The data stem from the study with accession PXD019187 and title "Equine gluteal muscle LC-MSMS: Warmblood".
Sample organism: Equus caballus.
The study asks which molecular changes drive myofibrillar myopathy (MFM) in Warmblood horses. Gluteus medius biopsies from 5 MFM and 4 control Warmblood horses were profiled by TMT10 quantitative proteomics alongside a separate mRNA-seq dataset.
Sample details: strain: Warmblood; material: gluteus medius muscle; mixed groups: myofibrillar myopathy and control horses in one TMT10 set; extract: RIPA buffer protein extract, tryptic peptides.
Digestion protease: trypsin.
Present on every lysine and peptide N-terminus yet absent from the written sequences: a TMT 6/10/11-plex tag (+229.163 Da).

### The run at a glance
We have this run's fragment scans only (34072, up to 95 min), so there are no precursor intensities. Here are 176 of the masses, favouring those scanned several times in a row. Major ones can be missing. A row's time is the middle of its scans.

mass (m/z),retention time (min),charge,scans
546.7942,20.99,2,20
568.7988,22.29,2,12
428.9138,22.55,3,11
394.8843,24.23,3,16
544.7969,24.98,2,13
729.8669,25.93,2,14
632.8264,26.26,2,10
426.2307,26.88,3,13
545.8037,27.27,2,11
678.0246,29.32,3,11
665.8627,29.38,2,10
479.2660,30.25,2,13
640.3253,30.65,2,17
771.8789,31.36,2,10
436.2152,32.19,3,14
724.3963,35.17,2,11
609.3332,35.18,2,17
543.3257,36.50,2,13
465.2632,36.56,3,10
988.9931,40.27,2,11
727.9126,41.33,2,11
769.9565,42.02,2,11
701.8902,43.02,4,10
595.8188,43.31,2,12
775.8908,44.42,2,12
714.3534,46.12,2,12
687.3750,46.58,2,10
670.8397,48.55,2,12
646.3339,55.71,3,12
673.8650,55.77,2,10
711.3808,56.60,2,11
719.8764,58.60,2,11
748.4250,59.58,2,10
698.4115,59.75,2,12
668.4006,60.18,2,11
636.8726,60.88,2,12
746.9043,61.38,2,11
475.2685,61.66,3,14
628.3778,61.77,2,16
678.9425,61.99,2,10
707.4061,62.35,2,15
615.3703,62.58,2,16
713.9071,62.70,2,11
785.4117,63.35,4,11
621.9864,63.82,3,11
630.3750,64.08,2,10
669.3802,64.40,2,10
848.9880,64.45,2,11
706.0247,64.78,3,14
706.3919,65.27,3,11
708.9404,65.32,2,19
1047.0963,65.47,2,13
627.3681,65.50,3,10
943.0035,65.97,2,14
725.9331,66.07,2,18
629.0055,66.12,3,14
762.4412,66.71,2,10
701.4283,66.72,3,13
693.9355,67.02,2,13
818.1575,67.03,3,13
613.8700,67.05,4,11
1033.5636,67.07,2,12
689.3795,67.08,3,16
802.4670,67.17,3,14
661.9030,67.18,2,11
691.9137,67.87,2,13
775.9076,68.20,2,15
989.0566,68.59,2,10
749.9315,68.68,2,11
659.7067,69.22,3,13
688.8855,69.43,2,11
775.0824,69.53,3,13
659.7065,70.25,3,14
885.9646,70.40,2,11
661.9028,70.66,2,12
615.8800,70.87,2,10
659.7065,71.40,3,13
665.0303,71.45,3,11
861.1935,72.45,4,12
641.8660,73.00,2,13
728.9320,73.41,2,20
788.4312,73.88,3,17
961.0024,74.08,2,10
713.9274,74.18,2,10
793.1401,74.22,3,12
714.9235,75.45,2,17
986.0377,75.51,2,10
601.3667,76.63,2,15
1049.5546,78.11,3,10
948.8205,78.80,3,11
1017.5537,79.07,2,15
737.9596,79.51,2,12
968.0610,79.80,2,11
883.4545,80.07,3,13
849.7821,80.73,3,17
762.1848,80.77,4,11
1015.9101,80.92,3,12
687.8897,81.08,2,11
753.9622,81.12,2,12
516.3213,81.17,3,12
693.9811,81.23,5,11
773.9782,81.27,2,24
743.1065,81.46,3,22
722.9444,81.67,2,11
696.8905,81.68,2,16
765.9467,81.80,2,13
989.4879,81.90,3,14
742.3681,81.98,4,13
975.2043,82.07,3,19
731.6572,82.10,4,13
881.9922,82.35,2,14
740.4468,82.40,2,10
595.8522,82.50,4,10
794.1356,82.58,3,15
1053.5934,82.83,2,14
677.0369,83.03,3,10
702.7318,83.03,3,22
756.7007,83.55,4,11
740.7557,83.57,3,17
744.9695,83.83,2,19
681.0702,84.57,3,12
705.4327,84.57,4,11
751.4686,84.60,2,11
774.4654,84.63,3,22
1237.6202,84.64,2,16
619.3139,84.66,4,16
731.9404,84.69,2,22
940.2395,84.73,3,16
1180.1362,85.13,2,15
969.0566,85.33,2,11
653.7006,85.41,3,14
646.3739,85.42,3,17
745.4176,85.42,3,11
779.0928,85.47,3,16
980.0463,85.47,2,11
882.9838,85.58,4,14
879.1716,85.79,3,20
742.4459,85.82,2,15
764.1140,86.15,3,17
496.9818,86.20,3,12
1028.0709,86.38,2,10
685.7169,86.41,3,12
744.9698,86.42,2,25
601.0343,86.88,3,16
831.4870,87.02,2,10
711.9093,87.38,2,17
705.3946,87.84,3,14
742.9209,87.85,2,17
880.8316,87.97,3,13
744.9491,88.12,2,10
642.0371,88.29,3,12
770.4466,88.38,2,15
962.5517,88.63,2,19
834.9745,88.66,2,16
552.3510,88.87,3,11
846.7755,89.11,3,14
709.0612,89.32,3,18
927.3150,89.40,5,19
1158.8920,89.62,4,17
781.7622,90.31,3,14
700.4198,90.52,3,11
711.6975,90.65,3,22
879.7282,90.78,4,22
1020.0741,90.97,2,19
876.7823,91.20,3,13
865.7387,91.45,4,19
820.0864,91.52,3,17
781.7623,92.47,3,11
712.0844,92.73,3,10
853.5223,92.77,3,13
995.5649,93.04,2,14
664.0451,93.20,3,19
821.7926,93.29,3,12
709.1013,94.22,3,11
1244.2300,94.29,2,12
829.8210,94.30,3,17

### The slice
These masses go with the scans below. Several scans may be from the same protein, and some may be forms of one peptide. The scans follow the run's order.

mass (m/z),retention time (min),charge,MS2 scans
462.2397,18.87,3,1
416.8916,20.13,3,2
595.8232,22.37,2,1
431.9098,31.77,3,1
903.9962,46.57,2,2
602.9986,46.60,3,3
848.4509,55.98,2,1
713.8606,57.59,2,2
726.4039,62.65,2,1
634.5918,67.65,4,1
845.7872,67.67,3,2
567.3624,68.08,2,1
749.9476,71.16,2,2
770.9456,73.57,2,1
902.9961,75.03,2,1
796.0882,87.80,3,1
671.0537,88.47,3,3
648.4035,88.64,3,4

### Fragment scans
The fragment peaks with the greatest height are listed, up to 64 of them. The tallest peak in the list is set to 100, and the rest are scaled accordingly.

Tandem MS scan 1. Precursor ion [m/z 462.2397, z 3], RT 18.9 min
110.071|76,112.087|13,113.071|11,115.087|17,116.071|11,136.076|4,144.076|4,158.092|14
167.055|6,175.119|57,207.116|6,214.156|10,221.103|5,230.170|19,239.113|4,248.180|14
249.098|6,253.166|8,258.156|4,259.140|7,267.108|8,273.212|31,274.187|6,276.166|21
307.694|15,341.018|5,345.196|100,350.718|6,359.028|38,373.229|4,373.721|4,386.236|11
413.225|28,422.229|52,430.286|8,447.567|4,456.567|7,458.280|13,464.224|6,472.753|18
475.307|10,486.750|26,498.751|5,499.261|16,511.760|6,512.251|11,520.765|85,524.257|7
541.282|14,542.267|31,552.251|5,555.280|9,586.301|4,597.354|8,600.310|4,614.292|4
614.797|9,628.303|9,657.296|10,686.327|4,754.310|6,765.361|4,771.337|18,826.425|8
Peak assignments:
175.119	y1
276.166	y2
413.225	y3
207.116	y3^2
542.267	y4
657.296	y5
771.337	y6
464.224	y7^2
520.765	y8^2
345.196	b1
458.280	b2
307.694	b3^2
422.229	b5^2
486.750	b6^2
555.280	b7^2
158.092	y1-NH3
258.156	y2-H2O
259.140	y2-NH3
524.257	y4-H2O
754.310	y6-NH3
511.760	y8-H2O^2
512.251	y8-NH3^2
597.354	b3-NH3
826.425	b5-NH3
430.286	a2
456.567	parent-NH3^3
221.103	int(HT-H2O)
239.113	int(HT)
249.098	int(EH-H2O)
267.108	int(EH)
499.261	int(LRND)
110.071	imm H
112.087	imm R-NH3
230.170	cleaved tag
Likeliest peptide: DLRNDEHTR (confidence 99%)
From: Ras homolog family member A (RHOA, A0A3Q2HPM2)

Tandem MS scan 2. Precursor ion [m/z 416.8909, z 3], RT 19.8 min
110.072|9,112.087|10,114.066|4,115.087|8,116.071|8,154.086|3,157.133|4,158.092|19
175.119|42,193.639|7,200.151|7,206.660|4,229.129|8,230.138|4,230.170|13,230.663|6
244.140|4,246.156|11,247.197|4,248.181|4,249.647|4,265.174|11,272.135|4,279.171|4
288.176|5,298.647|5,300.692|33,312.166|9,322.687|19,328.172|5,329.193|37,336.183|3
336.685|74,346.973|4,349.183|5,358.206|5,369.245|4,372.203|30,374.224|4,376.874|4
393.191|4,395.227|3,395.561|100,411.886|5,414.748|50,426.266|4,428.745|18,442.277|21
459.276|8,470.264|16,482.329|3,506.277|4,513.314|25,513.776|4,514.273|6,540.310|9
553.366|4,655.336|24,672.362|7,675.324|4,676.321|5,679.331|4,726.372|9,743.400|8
Peak assignments:
175.119	y1
246.156	y2
393.191	y3
506.277	y4
193.639	b1^2
279.171	b3^2
672.362	b4
336.685	b4^2
743.400	b5
372.203	b5^2
428.745	b6^2
158.092	y1-NH3
229.129	y2-NH3
329.193	y3-CH4SO
442.277	y4-CH4SO
513.314	y5-CH4SO
426.266	b2-NH3
540.310	b3-NH3
655.336	b4-NH3
328.172	b4-NH3^2
726.372	b5-NH3
395.561	parent-CH4SO^3
112.087	imm R-NH3
230.170	cleaved tag
Likeliest peptide: RGNDAIM[+15.9949]AR (confidence 99%)
From: Cytoplasmic aconitate hydratase (ACO1, A0A9L0STE1)

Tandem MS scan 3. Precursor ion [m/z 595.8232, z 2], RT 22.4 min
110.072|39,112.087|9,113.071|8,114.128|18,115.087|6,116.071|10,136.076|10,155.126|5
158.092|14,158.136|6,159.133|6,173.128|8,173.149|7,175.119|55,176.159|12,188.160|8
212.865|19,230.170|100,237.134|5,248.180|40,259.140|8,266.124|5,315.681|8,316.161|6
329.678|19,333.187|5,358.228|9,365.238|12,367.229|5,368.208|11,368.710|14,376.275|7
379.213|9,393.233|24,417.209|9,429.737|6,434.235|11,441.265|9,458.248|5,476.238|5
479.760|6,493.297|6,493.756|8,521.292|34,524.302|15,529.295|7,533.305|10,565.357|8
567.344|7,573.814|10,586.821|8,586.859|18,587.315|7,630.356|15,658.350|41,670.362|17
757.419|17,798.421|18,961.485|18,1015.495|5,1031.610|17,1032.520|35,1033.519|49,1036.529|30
Peak assignments:
175.119	y1
333.187	y3
434.235	y4
533.305	y5
670.362	y6
798.421	y7
393.233	b1
521.292	b2
658.350	b3
757.419	b4
379.213	b4^2
429.737	b5^2
458.248	b6^2
158.092	y1-NH3
259.140	y2-NH3
316.161	y3-NH3
417.209	y4-NH3
365.238	a1
493.297	a2
630.356	a3
586.821	parent-H2O^2
587.315	parent-NH3^2
110.072	imm H
112.087	imm R-NH3
136.076	imm Y
230.170	cleaved tag
Likeliest peptide: YQHVTGTR (confidence 99%)
From: Mitochondrial intermediate peptidase (MIPEP, A0A9L0TCU3)

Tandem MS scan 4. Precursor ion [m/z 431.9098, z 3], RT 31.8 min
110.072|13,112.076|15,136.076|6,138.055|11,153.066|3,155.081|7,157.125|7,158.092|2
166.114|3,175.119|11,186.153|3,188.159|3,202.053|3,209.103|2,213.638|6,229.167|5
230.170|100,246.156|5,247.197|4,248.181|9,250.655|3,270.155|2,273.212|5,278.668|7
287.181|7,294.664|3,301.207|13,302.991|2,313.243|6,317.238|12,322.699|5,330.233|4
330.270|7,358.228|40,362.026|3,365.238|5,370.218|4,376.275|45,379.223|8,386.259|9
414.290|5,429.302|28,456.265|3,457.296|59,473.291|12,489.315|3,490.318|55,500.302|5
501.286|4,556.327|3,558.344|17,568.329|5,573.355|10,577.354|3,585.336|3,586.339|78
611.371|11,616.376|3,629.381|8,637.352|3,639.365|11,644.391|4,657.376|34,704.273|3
Peak assignments:
376.275	y1
490.318	y2
637.352	y3
301.207	b1
358.228	b2
457.296	b3
586.339	b4
657.376	b5
473.291	y2-NH3
573.355	y3-CH4SO
644.391	y4-CH4SO
568.329	b4-H2O
639.365	b5-H2O
273.212	a1
330.233	a2
429.302	a3
558.344	a4
629.381	a5
230.170	cleaved tag
Likeliest peptide: AGVEAM[+15.9949]NK (confidence 99%)
From: 2,4-dienoyl-CoA reductase [(3E)-enoyl-CoA-producing], mitochondrial (DECR1, F6YPT0)

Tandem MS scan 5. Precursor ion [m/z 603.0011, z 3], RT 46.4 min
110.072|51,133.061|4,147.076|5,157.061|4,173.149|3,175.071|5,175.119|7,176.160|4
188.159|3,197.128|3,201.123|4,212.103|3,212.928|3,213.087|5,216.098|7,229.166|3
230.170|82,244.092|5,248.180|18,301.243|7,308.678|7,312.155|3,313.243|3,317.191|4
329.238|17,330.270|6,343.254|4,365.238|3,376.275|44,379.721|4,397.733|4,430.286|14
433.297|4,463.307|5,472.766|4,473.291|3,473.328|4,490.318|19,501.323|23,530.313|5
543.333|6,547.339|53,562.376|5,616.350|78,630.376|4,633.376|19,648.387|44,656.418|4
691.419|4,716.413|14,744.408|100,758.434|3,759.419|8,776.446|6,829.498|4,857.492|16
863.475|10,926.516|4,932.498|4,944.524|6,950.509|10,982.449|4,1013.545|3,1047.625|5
Peak assignments:
376.275	y1
490.318	y2
547.339	y3
648.387	y4
776.446	y5
863.475	y6
950.509	y7
329.238	b1
430.286	b2
501.323	b3
616.350	b4
744.408	b5
857.492	b6
944.524	b7
473.291	y2-NH3
530.313	y3-NH3
630.376	y4-H2O
758.434	y5-H2O
759.419	y5-NH3
379.721	y5-H2O^2
932.498	y7-H2O
926.516	b7-H2O
1013.545	b8-H2O
301.243	a1
473.328	a3
716.413	a5
829.498	a6
147.076	int(SS-CO)
157.061	int(SS-H2O)
175.071	int(SS)
201.123	int(IS)
216.098	int(SQ)
244.092	int(DQ)
230.170	cleaved tag
Likeliest peptide: VTADQISSQTGNK (confidence 99%)
From: 2,4-dienoyl-CoA reductase [(3E)-enoyl-CoA-producing], mitochondrial (DECR1, F6YPT0)

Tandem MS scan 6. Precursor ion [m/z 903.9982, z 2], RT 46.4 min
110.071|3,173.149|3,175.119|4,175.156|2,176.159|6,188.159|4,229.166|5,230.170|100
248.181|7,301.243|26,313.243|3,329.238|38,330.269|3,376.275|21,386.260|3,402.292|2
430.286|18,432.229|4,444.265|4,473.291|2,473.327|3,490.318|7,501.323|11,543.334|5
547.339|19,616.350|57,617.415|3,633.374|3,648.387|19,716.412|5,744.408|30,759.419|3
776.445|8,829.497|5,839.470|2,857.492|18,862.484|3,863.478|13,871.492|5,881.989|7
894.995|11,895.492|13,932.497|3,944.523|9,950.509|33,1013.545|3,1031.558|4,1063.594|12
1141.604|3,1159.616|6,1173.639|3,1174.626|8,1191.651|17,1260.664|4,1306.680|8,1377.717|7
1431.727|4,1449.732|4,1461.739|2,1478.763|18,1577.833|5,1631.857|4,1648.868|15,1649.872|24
The same neutral mass as scan 5, at another charge and at about the same time. The peaks in common include that scan's b7, y1, y2, y3, y4, y5, y6 and y7.
Peak assignments:
376.275	y1
490.318	y2
547.339	y3
648.387	y4
776.445	y5
863.478	y6
950.509	y7
1063.594	y8
1191.651	y9
1306.680	y10
1377.717	y11
1478.763	y12
329.238	b1
430.286	b2
501.323	b3
616.350	b4
744.408	b5
857.492	b6
944.523	b7
1031.558	b8
1159.616	b9
1260.664	b10
1431.727	b12
473.291	y2-NH3
759.419	y5-NH3
932.497	y7-H2O
1173.639	y9-H2O
1174.626	y9-NH3
1461.739	y12-NH3
1013.545	b8-H2O
1141.604	b9-H2O
301.243	a1
402.292	a2
473.327	a3
716.412	a5
829.497	a6
894.995	parent-H2O^2
895.492	parent-NH3^2
230.170	cleaved tag
Likeliest peptide: VTADQISSQTGNK (confidence 99%)
From: 2,4-dienoyl-CoA reductase [(3E)-enoyl-CoA-producing], mitochondrial (DECR1, F6YPT0)

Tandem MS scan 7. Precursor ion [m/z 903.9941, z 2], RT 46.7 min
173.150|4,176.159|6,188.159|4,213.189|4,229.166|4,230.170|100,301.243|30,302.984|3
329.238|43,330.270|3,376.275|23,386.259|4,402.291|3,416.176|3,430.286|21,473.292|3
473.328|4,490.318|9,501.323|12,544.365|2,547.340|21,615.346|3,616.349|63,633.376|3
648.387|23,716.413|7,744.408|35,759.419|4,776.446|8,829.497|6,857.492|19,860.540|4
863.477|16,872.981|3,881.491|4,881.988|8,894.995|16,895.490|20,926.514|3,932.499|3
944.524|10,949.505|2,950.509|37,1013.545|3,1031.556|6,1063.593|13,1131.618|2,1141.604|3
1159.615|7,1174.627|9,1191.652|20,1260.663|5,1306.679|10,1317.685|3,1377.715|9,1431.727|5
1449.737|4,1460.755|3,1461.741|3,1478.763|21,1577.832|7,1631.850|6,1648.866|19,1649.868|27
The same neutral mass as scan 5, in a different charge state and at about the same time. The peaks in common include scan 5's b7, y1, y2, y3, y4, y5, y6 and y7.
Peak assignments:
376.275	y1
490.318	y2
547.340	y3
648.387	y4
776.446	y5
863.477	y6
950.509	y7
1063.593	y8
1191.652	y9
1306.679	y10
1377.715	y11
1478.763	y12
329.238	b1
430.286	b2
501.323	b3
616.349	b4
744.408	b5
857.492	b6
944.524	b7
1031.556	b8
1159.615	b9
1260.663	b10
1317.685	b11
1431.727	b12
473.292	y2-NH3
759.419	y5-NH3
932.499	y7-H2O
1174.627	y9-NH3
1460.755	y12-H2O
1461.741	y12-NH3
926.514	b7-H2O
1013.545	b8-H2O
1141.604	b9-H2O
301.243	a1
402.291	a2
473.328	a3
716.413	a5
829.497	a6
1131.618	a9
894.995	parent-H2O^2
895.490	parent-NH3^2
416.176	int(TADQ)
230.170	cleaved tag
Likeliest peptide: VTADQISSQTGNK (confidence 99%)
From: 2,4-dienoyl-CoA reductase [(3E)-enoyl-CoA-producing], mitochondrial (DECR1, F6YPT0)

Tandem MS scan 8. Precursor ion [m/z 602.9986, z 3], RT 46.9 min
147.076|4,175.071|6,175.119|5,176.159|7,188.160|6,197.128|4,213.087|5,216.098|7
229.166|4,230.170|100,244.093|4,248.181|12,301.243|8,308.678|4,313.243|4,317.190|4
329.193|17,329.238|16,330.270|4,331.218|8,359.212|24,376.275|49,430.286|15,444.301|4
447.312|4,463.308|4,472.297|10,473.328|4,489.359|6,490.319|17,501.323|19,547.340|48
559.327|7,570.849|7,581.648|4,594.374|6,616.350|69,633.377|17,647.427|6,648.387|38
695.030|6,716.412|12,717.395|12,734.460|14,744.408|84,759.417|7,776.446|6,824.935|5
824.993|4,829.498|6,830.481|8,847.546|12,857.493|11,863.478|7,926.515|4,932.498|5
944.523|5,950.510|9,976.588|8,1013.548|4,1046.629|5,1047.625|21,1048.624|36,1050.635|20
The same neutral mass as scan 7, in a different charge state and at about the same time. Shared peaks include scan 7's b7, y1, y2, y3, y4, y5, y6 and y7.
Peak assignments:
376.275	y1
490.319	y2
547.340	y3
648.387	y4
776.446	y5
863.478	y6
950.510	y7
329.238	b1
430.286	b2
501.323	b3
616.350	b4
744.408	b5
857.493	b6
944.523	b7
759.417	y5-NH3
932.498	y7-H2O
926.515	b7-H2O
1013.548	b8-H2O
301.243	a1
473.328	a3
716.412	a5
829.498	a6
147.076	int(SS-CO)
175.071	int(SS)
216.098	int(SQ)
244.093	int(DQ)
230.170	cleaved tag
Likeliest peptide: VTADQISSQTGNK (confidence 99%)
From: 2,4-dienoyl-CoA reductase [(3E)-enoyl-CoA-producing], mitochondrial (DECR1, F6YPT0)

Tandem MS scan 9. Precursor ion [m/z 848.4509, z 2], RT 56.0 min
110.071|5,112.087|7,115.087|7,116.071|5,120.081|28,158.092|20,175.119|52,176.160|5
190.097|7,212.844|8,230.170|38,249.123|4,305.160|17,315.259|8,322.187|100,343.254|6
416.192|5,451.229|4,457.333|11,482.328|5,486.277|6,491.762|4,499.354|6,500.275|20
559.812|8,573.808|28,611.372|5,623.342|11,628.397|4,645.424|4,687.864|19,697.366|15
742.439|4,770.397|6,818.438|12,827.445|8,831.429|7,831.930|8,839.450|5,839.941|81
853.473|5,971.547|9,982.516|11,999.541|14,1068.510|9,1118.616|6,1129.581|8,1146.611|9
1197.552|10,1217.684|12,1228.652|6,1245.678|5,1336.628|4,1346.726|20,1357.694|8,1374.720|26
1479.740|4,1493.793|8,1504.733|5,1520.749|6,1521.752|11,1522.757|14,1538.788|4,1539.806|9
Peak assignments:
175.119	y1
322.187	y2
451.229	y3
697.366	y5
1068.510	y8
1197.552	y9
343.254	b1
499.354	b2
628.397	b3
742.439	b4
999.541	b6
500.275	b6^2
1146.611	b7
573.808	b7^2
1245.678	b8
623.342	b8^2
1374.720	b9
687.864	b9^2
158.092	y1-NH3
305.160	y2-NH3
1336.628	y10-NH3
482.328	b2-NH3
611.372	b3-NH3
853.473	b5-NH3
982.516	b6-NH3
491.762	b6-NH3^2
1129.581	b7-NH3
1228.652	b8-NH3
1357.694	b9-NH3
315.259	a1
971.547	a6
1118.616	a7
1217.684	a8
1346.726	a9
839.450	parent-H2O^2
839.941	parent-NH3^2
112.087	imm R-NH3
120.081	imm F
230.170	cleaved tag
Likeliest peptide: LRENQEFVEFR (confidence 99%)
From: Nipsnap homolog 2 (NIPSNAP2, F6SCB6)

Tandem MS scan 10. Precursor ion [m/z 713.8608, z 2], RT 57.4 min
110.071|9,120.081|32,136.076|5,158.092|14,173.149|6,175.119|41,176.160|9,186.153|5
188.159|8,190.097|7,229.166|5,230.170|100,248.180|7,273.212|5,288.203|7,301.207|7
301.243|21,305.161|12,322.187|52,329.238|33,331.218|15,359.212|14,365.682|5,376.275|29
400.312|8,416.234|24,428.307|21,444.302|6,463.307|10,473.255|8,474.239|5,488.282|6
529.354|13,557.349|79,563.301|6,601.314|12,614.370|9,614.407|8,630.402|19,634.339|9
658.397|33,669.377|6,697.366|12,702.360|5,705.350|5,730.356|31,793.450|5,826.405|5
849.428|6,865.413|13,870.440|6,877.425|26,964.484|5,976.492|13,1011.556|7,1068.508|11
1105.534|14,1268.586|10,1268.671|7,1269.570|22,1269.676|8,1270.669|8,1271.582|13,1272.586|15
Relative to scan 9, this peptide measures about 269.18 Da lighter. The peaks in common include that scan's y1, y2, y5 and y8. Moved by the same mass: scan 9's b3 to 359.212 (b1 here), b4 to 473.255 (b2 here), b6 to 730.356 (b4 here), b7 to 877.425 (b5 here), b8 to 976.492 (b6 here).
Peak assignments:
175.119	y1
322.187	y2
697.366	y5
826.405	y6
1068.508	y8
359.212	b1
473.255	b2
601.314	b3
730.356	b4
877.425	b5
976.492	b6
1105.534	b7
158.092	y1-NH3
305.161	y2-NH3
331.218	a1
702.360	a4
849.428	a5
705.350	parent-NH3^2
120.081	imm F
230.170	cleaved tag
Likeliest peptide: ENQEFVEFR (confidence 99%)
From: Nipsnap homolog 2 (NIPSNAP2, F6SCB6)

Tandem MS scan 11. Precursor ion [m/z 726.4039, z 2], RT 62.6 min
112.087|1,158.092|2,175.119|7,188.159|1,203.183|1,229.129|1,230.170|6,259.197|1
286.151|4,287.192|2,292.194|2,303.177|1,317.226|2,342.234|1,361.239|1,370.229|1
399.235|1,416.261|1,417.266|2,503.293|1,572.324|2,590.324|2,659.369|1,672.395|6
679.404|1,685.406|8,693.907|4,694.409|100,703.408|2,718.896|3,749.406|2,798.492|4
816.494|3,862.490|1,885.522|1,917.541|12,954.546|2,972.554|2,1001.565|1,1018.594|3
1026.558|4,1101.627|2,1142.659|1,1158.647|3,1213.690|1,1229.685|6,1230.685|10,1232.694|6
Peak assignments:
175.119	y1
303.177	y3
416.261	y4
503.293	y5
590.324	y6
703.408	y7
816.494	y8
917.541	y9
1018.594	y10
287.192	b1
749.406	b5
862.490	b6
158.092	y1-NH3
229.129	y2-NH3
286.151	y3-NH3
399.235	y4-NH3
1001.565	y10-NH3
1101.627	y11-CH4SO
370.229	b2-CH4SO
572.324	b4-CH4SO
685.406	b5-CH4SO
798.492	b6-CH4SO
885.522	b7-CH4SO
972.554	b8-CH4SO
1142.659	b10-CH4SO
1213.690	b11-CH4SO
259.197	a1
694.409	parent-CH4SO^2
112.087	imm R-NH3
230.170	cleaved tag
Likeliest peptide: GM[+15.9949]TTLLSSLGAR (confidence 99%)
From: 2,4-dienoyl-CoA reductase [(3E)-enoyl-CoA-producing], mitochondrial (DECR1, F6YPT0)

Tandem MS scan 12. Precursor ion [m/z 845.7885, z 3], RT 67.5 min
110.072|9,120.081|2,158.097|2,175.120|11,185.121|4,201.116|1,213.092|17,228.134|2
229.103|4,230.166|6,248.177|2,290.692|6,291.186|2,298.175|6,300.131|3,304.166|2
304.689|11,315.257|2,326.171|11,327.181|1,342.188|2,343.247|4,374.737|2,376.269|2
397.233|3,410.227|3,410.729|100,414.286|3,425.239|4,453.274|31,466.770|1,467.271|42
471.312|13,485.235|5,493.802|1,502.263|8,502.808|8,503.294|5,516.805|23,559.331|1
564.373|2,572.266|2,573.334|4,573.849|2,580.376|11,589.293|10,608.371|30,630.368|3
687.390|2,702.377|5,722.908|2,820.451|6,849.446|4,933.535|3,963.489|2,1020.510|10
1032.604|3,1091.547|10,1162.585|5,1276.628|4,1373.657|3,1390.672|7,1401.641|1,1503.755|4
Peak assignments:
175.120	y1
502.263	y4
589.293	y5
702.377	y6
849.446	y7
963.489	y8
1020.510	y9
1091.547	y10
1162.585	y11
1276.628	y12
1390.672	y13
1503.755	y14
471.312	b3
608.371	b4
304.689	b4^2
820.451	b6
410.729	b6^2
933.535	b7
467.271	b7^2
1032.604	b8
516.805	b8^2
630.368	b10^2
687.390	b11^2
722.908	b12^2
485.235	y4-NH3
572.266	y5-NH3
315.257	a1
580.376	a4
228.134	int(IN)
298.175	int(ISP)
300.131	int(NNA)
326.171	int(PDI)
425.239	int(PDIV)
110.072	imm H
120.081	imm F
Likeliest peptide: IAGHPDIVINNAAGNFISPTER (confidence 99%)
From: 2,4-dienoyl-CoA reductase [(3E)-enoyl-CoA-producing], mitochondrial (DECR1, F6YPT0)

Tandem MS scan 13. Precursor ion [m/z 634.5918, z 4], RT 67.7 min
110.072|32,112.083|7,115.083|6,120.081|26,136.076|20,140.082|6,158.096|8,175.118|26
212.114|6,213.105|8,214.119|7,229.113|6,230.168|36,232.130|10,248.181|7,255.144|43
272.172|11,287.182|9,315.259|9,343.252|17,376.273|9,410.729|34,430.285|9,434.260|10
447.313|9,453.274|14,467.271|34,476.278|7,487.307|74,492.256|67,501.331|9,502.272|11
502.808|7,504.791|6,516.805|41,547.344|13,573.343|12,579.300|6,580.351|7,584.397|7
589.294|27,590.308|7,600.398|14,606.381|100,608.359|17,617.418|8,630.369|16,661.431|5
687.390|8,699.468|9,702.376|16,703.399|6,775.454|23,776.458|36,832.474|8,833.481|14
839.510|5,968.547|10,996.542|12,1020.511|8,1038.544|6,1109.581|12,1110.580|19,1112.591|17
Same neutral mass as scan 12, in a different charge state and at about the same time. The peaks in common include that scan's b7^2, b8^2, b10^2, b11^2, y1, y5, y6 and y9.
Peak assignments:
175.118	y1
589.294	y5
702.376	y6
1020.511	y9
343.252	b1
410.729	b6^2
467.271	b7^2
516.805	b8^2
573.343	b9^2
630.369	b10^2
687.390	b11^2
315.259	a1
110.072	imm H
120.081	imm F
230.168	cleaved tag
Likeliest peptide: IAGHPDIVINNAAGNFISPTER (confidence 99%)
From: 2,4-dienoyl-CoA reductase [(3E)-enoyl-CoA-producing], mitochondrial (DECR1, F6YPT0)
Likely co-fragmented peptide: GFLIDGYPR [z=2] - y2 272.172, b2 434.260, y4 492.256, b3 547.344, b5 775.454, b6 832.474

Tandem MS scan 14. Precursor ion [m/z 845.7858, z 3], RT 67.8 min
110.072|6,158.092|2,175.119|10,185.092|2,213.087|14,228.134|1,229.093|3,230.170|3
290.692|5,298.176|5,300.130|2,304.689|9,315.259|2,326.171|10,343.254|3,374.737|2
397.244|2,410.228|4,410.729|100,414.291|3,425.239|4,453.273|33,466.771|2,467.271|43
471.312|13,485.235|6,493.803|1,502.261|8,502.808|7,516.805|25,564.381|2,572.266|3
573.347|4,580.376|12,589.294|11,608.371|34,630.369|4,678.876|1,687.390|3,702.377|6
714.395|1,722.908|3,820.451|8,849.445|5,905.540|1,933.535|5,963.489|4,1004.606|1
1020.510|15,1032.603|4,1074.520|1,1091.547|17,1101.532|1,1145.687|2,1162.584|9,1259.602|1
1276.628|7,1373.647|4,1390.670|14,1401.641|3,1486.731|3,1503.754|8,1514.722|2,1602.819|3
The same neutral mass as scan 13, at another charge and at about the same time. Recurring here: that scan's b8^2, b9^2, b10^2, b11^2, y1, y5, y6 and y9.
Peak assignments:
175.119	y1
502.261	y4
589.294	y5
702.377	y6
849.445	y7
963.489	y8
1020.510	y9
1091.547	y10
1162.584	y11
1276.628	y12
1390.670	y13
1503.754	y14
1602.819	y15
343.254	b1
414.291	b2
471.312	b3
608.371	b4
304.689	b4^2
820.451	b6
410.729	b6^2
933.535	b7
467.271	b7^2
1032.603	b8
516.805	b8^2
1145.687	b9
573.347	b9^2
630.369	b10^2
687.390	b11^2
722.908	b12^2
158.092	y1-NH3
485.235	y4-NH3
572.266	y5-NH3
1074.520	y10-NH3
1259.602	y12-NH3
1373.647	y13-NH3
1486.731	y14-NH3
678.876	b11-NH3^2
714.395	b12-NH3^2
315.259	a1
580.376	a4
905.540	a7
1004.606	a8
185.092	int(SP)
213.087	int(PD)
228.134	int(IN)
229.093	int(NN)
298.176	int(ISP)
300.130	int(NNA)
326.171	int(PDI)
425.239	int(PDIV)
110.072	imm H
230.170	cleaved tag
Likeliest peptide: IAGHPDIVINNAAGNFISPTER (confidence 99%)
From: 2,4-dienoyl-CoA reductase [(3E)-enoyl-CoA-producing], mitochondrial (DECR1, F6YPT0)

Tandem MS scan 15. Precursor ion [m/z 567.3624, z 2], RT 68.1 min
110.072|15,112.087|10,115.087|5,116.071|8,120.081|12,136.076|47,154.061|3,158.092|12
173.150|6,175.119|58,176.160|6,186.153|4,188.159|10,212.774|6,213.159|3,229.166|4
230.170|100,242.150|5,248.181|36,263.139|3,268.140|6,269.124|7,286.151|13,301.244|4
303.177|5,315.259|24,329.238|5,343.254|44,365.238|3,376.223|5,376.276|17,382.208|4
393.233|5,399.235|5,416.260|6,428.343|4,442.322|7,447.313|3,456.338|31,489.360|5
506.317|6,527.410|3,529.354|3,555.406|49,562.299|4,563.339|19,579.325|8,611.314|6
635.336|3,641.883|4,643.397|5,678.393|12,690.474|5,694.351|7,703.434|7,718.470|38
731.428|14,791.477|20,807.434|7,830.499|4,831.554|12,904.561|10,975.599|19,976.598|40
Peak assignments:
175.119	y1
303.177	y2
416.260	y3
579.325	y4
678.393	y5
791.477	y6
343.254	b1
456.338	b2
555.406	b3
718.470	b4
831.554	b5
158.092	y1-NH3
286.151	y2-NH3
399.235	y3-NH3
562.299	y4-NH3
315.259	a1
428.343	a2
527.410	a3
690.474	a4
213.159	int(IV)
242.150	int(LQ)
263.139	int(VY)
376.223	int(IVY)
112.087	imm R-NH3
136.076	imm Y
230.170	cleaved tag
Likeliest peptide: LIVYLQR (confidence 99%)
From: Thiamine-triphosphatase (THTPA, F7DU01)

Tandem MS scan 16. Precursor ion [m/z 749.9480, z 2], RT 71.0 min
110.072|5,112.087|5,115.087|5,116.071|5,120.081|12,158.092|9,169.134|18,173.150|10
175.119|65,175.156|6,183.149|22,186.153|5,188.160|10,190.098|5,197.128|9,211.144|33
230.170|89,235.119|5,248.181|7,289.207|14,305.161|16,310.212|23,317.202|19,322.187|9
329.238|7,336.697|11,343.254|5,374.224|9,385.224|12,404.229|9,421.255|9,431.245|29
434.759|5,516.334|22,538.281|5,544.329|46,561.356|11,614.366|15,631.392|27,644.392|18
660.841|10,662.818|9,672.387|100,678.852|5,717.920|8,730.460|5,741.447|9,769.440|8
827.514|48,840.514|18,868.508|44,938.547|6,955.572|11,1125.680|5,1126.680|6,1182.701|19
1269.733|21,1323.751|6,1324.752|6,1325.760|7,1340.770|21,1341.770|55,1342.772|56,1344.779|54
Peak assignments:
175.119	y1
955.572	y8
1125.680	y10
1182.701	y11
317.202	b1
374.224	b2
431.245	b3
544.329	b4
614.366	b10^2
158.092	y1-NH3
938.547	y8-NH3
289.207	a1
516.334	a4
112.087	imm R-NH3
230.170	cleaved tag
1126.680	y10 iso1
Likeliest peptide: SGGLLLSRDVPR (confidence 99%)
From: Tensin 4 (TNS4, F6VZB0)

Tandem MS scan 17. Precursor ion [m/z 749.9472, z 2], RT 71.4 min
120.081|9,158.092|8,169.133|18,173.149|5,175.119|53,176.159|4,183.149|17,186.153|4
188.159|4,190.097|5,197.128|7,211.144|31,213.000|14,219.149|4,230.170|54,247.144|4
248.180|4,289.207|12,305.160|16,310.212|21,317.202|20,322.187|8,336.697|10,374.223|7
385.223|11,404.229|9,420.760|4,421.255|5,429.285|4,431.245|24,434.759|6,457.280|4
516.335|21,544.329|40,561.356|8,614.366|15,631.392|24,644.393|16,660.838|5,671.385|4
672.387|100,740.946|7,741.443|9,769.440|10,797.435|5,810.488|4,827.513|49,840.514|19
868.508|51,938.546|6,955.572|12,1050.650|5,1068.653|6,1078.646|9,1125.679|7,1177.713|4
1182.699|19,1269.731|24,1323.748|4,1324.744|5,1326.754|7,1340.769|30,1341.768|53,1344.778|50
The same precursor as scan 16 and at about the same time. The peaks in common include that scan's b2, b3, b4, b10^2, y1, y8, y10 and y11.
Peak assignments:
175.119	y1
955.572	y8
1068.653	y9
1125.679	y10
1182.699	y11
317.202	b1
374.223	b2
431.245	b3
544.329	b4
614.366	b10^2
158.092	y1-NH3
938.546	y8-NH3
1050.650	y9-H2O
289.207	a1
516.335	a4
740.946	parent-H2O^2
230.170	cleaved tag
741.443	parent-H2O^2 iso1
Likeliest peptide: SGGLLLSRDVPR (confidence 99%)
From: Tensin 4 (TNS4, F6VZB0)

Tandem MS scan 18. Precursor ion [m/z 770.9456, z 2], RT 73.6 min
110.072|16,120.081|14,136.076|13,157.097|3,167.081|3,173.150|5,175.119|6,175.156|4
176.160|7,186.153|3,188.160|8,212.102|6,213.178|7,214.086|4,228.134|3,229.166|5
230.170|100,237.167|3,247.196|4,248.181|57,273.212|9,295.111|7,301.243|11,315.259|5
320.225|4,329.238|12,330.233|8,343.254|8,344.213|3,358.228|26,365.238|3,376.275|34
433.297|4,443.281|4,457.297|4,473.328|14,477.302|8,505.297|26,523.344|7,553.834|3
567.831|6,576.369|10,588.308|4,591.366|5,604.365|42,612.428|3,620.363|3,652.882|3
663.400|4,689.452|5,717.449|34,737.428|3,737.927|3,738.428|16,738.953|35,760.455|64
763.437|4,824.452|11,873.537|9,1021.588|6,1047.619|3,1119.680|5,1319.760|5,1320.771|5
Peak assignments:
376.275	y1
523.344	y2
824.452	y5
358.228	b1
505.297	b2
604.365	b3
717.449	b4
663.400	y4-CH4SO
760.455	y5-CH4SO
873.537	y6-CH4SO
1119.680	y8-CH4SO
330.233	a1
477.302	a2
576.369	a3
689.452	a4
738.953	parent-CH4SO^2
120.081	imm F
230.170	cleaved tag
Likeliest peptide: QFVIPGM[+15.9949]FK (confidence 99%)
From: Cytoplasmic aconitate hydratase (ACO1, A0A9L0STE1)

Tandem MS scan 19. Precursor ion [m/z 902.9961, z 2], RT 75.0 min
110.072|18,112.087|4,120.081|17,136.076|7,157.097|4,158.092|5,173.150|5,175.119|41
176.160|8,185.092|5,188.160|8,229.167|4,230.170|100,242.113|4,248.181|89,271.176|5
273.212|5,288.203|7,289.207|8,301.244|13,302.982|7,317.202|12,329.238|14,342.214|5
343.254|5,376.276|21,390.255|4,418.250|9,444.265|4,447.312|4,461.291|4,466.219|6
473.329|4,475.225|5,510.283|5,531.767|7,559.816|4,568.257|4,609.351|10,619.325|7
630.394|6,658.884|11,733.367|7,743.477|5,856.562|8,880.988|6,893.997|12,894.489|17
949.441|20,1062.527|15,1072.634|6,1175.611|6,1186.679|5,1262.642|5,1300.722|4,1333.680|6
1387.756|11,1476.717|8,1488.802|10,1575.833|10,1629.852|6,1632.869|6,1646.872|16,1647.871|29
Peak assignments:
175.119	y1
288.203	y2
630.394	y6
743.477	y7
856.562	y8
1072.634	y10
1186.679	y11
1300.722	y12
1387.756	y13
1488.802	y14
317.202	b1
418.250	b2
619.325	b4
733.367	b5
949.441	b7
1062.527	b8
1175.611	b9
1262.642	b10
1333.680	b11
158.092	y1-NH3
271.176	y2-NH3
342.214	y3-NH3
289.207	a1
390.255	a2
893.997	parent-H2O^2
894.489	parent-NH3^2
112.087	imm R-NH3
230.170	cleaved tag
Likeliest peptide: STSNNSELLSALALR (confidence 99%)
From: Transmembrane protein 143 (TMEM143, A0A5F5PTE2)

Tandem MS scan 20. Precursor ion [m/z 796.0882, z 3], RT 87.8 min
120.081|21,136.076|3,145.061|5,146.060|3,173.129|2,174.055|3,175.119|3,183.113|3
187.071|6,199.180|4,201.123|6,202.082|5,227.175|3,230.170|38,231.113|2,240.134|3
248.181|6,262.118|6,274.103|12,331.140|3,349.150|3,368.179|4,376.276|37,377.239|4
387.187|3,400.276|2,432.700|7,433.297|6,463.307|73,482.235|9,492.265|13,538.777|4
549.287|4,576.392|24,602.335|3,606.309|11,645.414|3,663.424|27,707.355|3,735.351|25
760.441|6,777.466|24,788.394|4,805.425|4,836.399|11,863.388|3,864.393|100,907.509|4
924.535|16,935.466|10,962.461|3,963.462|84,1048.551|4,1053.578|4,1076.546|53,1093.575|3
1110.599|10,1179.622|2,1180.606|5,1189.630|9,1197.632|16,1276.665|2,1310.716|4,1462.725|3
Peak assignments:
376.276	y1
463.307	y2
576.392	y3
663.424	y4
777.466	y5
924.535	y6
1053.578	y7
1110.599	y8
1197.632	y9
1310.716	y10
377.239	b1
492.265	b2
549.287	b3
606.309	b4
735.351	b5
864.393	b6
963.462	b7
1076.546	b8
1189.630	b9
1276.665	b10
1462.725	b12
645.414	y4-H2O
760.441	y5-NH3
907.509	y6-NH3
1093.575	y8-NH3
1179.622	y9-H2O
1180.606	y9-NH3
707.355	a5
836.399	a6
935.466	a7
1048.551	a8
145.061	int(SG)
173.129	int(IS-CO)
183.113	int(IS-H2O)
187.071	int(GE)
199.180	int(LI-CO)
201.123	int(IS)
202.082	int(NS)
227.175	int(LI)
262.118	int(FN)
274.103	int(SGE)
331.140	int(FNS-H2O)
349.150	int(FNS)
387.187	int(ISGE)
120.081	imm F
230.170	cleaved tag
Likeliest peptide: FDGGEEVLISGEFNSLSK (confidence 99%)
From: 2,4-dienoyl-CoA reductase [(3E)-enoyl-CoA-producing], mitochondrial (DECR1, F6YPT0)

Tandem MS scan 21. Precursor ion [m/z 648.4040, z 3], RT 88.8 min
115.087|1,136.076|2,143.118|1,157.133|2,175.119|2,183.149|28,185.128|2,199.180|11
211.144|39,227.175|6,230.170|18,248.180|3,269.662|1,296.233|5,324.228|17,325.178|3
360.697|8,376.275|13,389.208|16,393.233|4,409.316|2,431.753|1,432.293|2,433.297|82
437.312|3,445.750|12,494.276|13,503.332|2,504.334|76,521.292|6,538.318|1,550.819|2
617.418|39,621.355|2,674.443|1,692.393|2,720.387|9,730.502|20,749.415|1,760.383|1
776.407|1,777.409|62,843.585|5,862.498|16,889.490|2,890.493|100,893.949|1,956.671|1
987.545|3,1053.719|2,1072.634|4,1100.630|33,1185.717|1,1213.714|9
Peak assignments:
376.275	y1
433.297	y2
504.334	y3
617.418	y4
730.502	y5
843.585	y6
956.671	y7
1053.719	y8
432.293	y11^3
393.233	b1
521.292	b2
720.387	b4
777.409	b5
890.493	b6
987.545	b7
1100.630	b8
1213.714	b9
760.383	b5-NH3
621.355	a3
692.393	a4
749.415	a5
862.498	a6
1072.634	a8
1185.717	a9
157.133	int(LA-CO)
183.149	int(LP-CO)
185.128	int(LA)
199.180	int(LI-CO)
211.144	int(LP)
227.175	int(LI)
324.228	int(LPL)
437.312	int(LPLI)
136.076	imm Y
230.170	cleaved tag
Likeliest peptide: YQQAGLPLIILAGK (confidence 99%)
From: Cytoplasmic aconitate hydratase (ACO1, A0A9L0STE1)

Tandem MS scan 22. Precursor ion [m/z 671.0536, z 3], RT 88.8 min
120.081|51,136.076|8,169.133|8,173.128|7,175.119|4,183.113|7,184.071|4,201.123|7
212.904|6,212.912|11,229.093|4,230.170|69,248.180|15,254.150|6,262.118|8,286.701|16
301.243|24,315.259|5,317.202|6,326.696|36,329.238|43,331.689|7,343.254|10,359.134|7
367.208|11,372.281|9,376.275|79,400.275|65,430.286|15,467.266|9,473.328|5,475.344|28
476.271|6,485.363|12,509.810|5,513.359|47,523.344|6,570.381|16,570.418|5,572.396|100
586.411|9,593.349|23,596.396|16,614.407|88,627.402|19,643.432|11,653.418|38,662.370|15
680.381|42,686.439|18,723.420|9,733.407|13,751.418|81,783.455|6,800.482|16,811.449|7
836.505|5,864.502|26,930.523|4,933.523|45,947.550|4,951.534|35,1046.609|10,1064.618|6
Peak assignments:
376.275	y1
475.344	y2
572.396	y3
286.701	y3^2
686.439	y4
800.482	y5
947.550	y6
317.202	b1
430.286	b2
593.349	b3
680.381	b4
751.418	b5
864.502	b6
951.534	b7
1064.618	b8
783.455	y5-NH3
930.523	y6-NH3
662.370	b4-H2O
733.407	b5-H2O
933.523	b7-H2O
1046.609	b8-H2O
723.420	a5
836.505	a6
173.128	int(IS-CO)
183.113	int(IS-H2O)
201.123	int(IS)
229.093	int(NN)
262.118	int(FN)
120.081	imm F
136.076	imm Y
230.170	cleaved tag
Likeliest peptide: SLYSAISLFNNPVK (confidence 99%)
From: Asporin (ASPN, A0A9L0SRJ6)

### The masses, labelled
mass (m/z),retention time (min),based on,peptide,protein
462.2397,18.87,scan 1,DLRNDEHTR,RHOA
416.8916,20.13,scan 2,RGNDAIM[+15.9949]AR,ACO1
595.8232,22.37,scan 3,YQHVTGTR,MIPEP
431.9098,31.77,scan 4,AGVEAM[+15.9949]NK,DECR1
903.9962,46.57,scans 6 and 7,VTADQISSQTGNK,DECR1
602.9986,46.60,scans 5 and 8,VTADQISSQTGNK,DECR1
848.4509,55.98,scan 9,LRENQEFVEFR,NIPSNAP2
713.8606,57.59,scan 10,ENQEFVEFR,NIPSNAP2
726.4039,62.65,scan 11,GM[+15.9949]TTLLSSLGAR,DECR1
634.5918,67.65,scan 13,IAGHPDIVINNAAGNFISPTER,DECR1
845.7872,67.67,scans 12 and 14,IAGHPDIVINNAAGNFISPTER,DECR1
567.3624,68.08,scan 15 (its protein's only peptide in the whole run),LIVYLQR,THTPA (rests on one peptide)
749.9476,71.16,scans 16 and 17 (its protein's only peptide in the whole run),SGGLLLSRDVPR,TNS4 (rests on one peptide)
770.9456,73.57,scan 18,QFVIPGM[+15.9949]FK,ACO1
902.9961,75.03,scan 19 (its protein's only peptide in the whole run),STSNNSELLSALALR,TMEM143 (rests on one peptide)
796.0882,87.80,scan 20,FDGGEEVLISGEFNSLSK,DECR1
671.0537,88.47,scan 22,SLYSAISLFNNPVK,ASPN
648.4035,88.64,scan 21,YQQAGLPLIILAGK,ACO1

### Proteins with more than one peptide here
- Scans 2, 18 and 21: 3 peptides of Cytoplasmic aconitate hydratase (ACO1, A0A9L0STE1). These scans cover residues 719-727, 830-838 and 876-889 of its 1006 residues.
- Scans 4, 5, 6, 7, 8, 11, 12, 13, 14 and 20: 5 peptides of 2,4-dienoyl-CoA reductase [(3E)-enoyl-CoA-producing], mitochondrial (DECR1, F6YPT0). These scans cover residues 70-81, 94-106, 130-151, 211-218 and 295-312 of its 331 residues.
- Scans 9 and 10: 2 peptides of Nipsnap homolog 2 (NIPSNAP2, F6SCB6). These scans cover residues 234-244 of its 376 residues.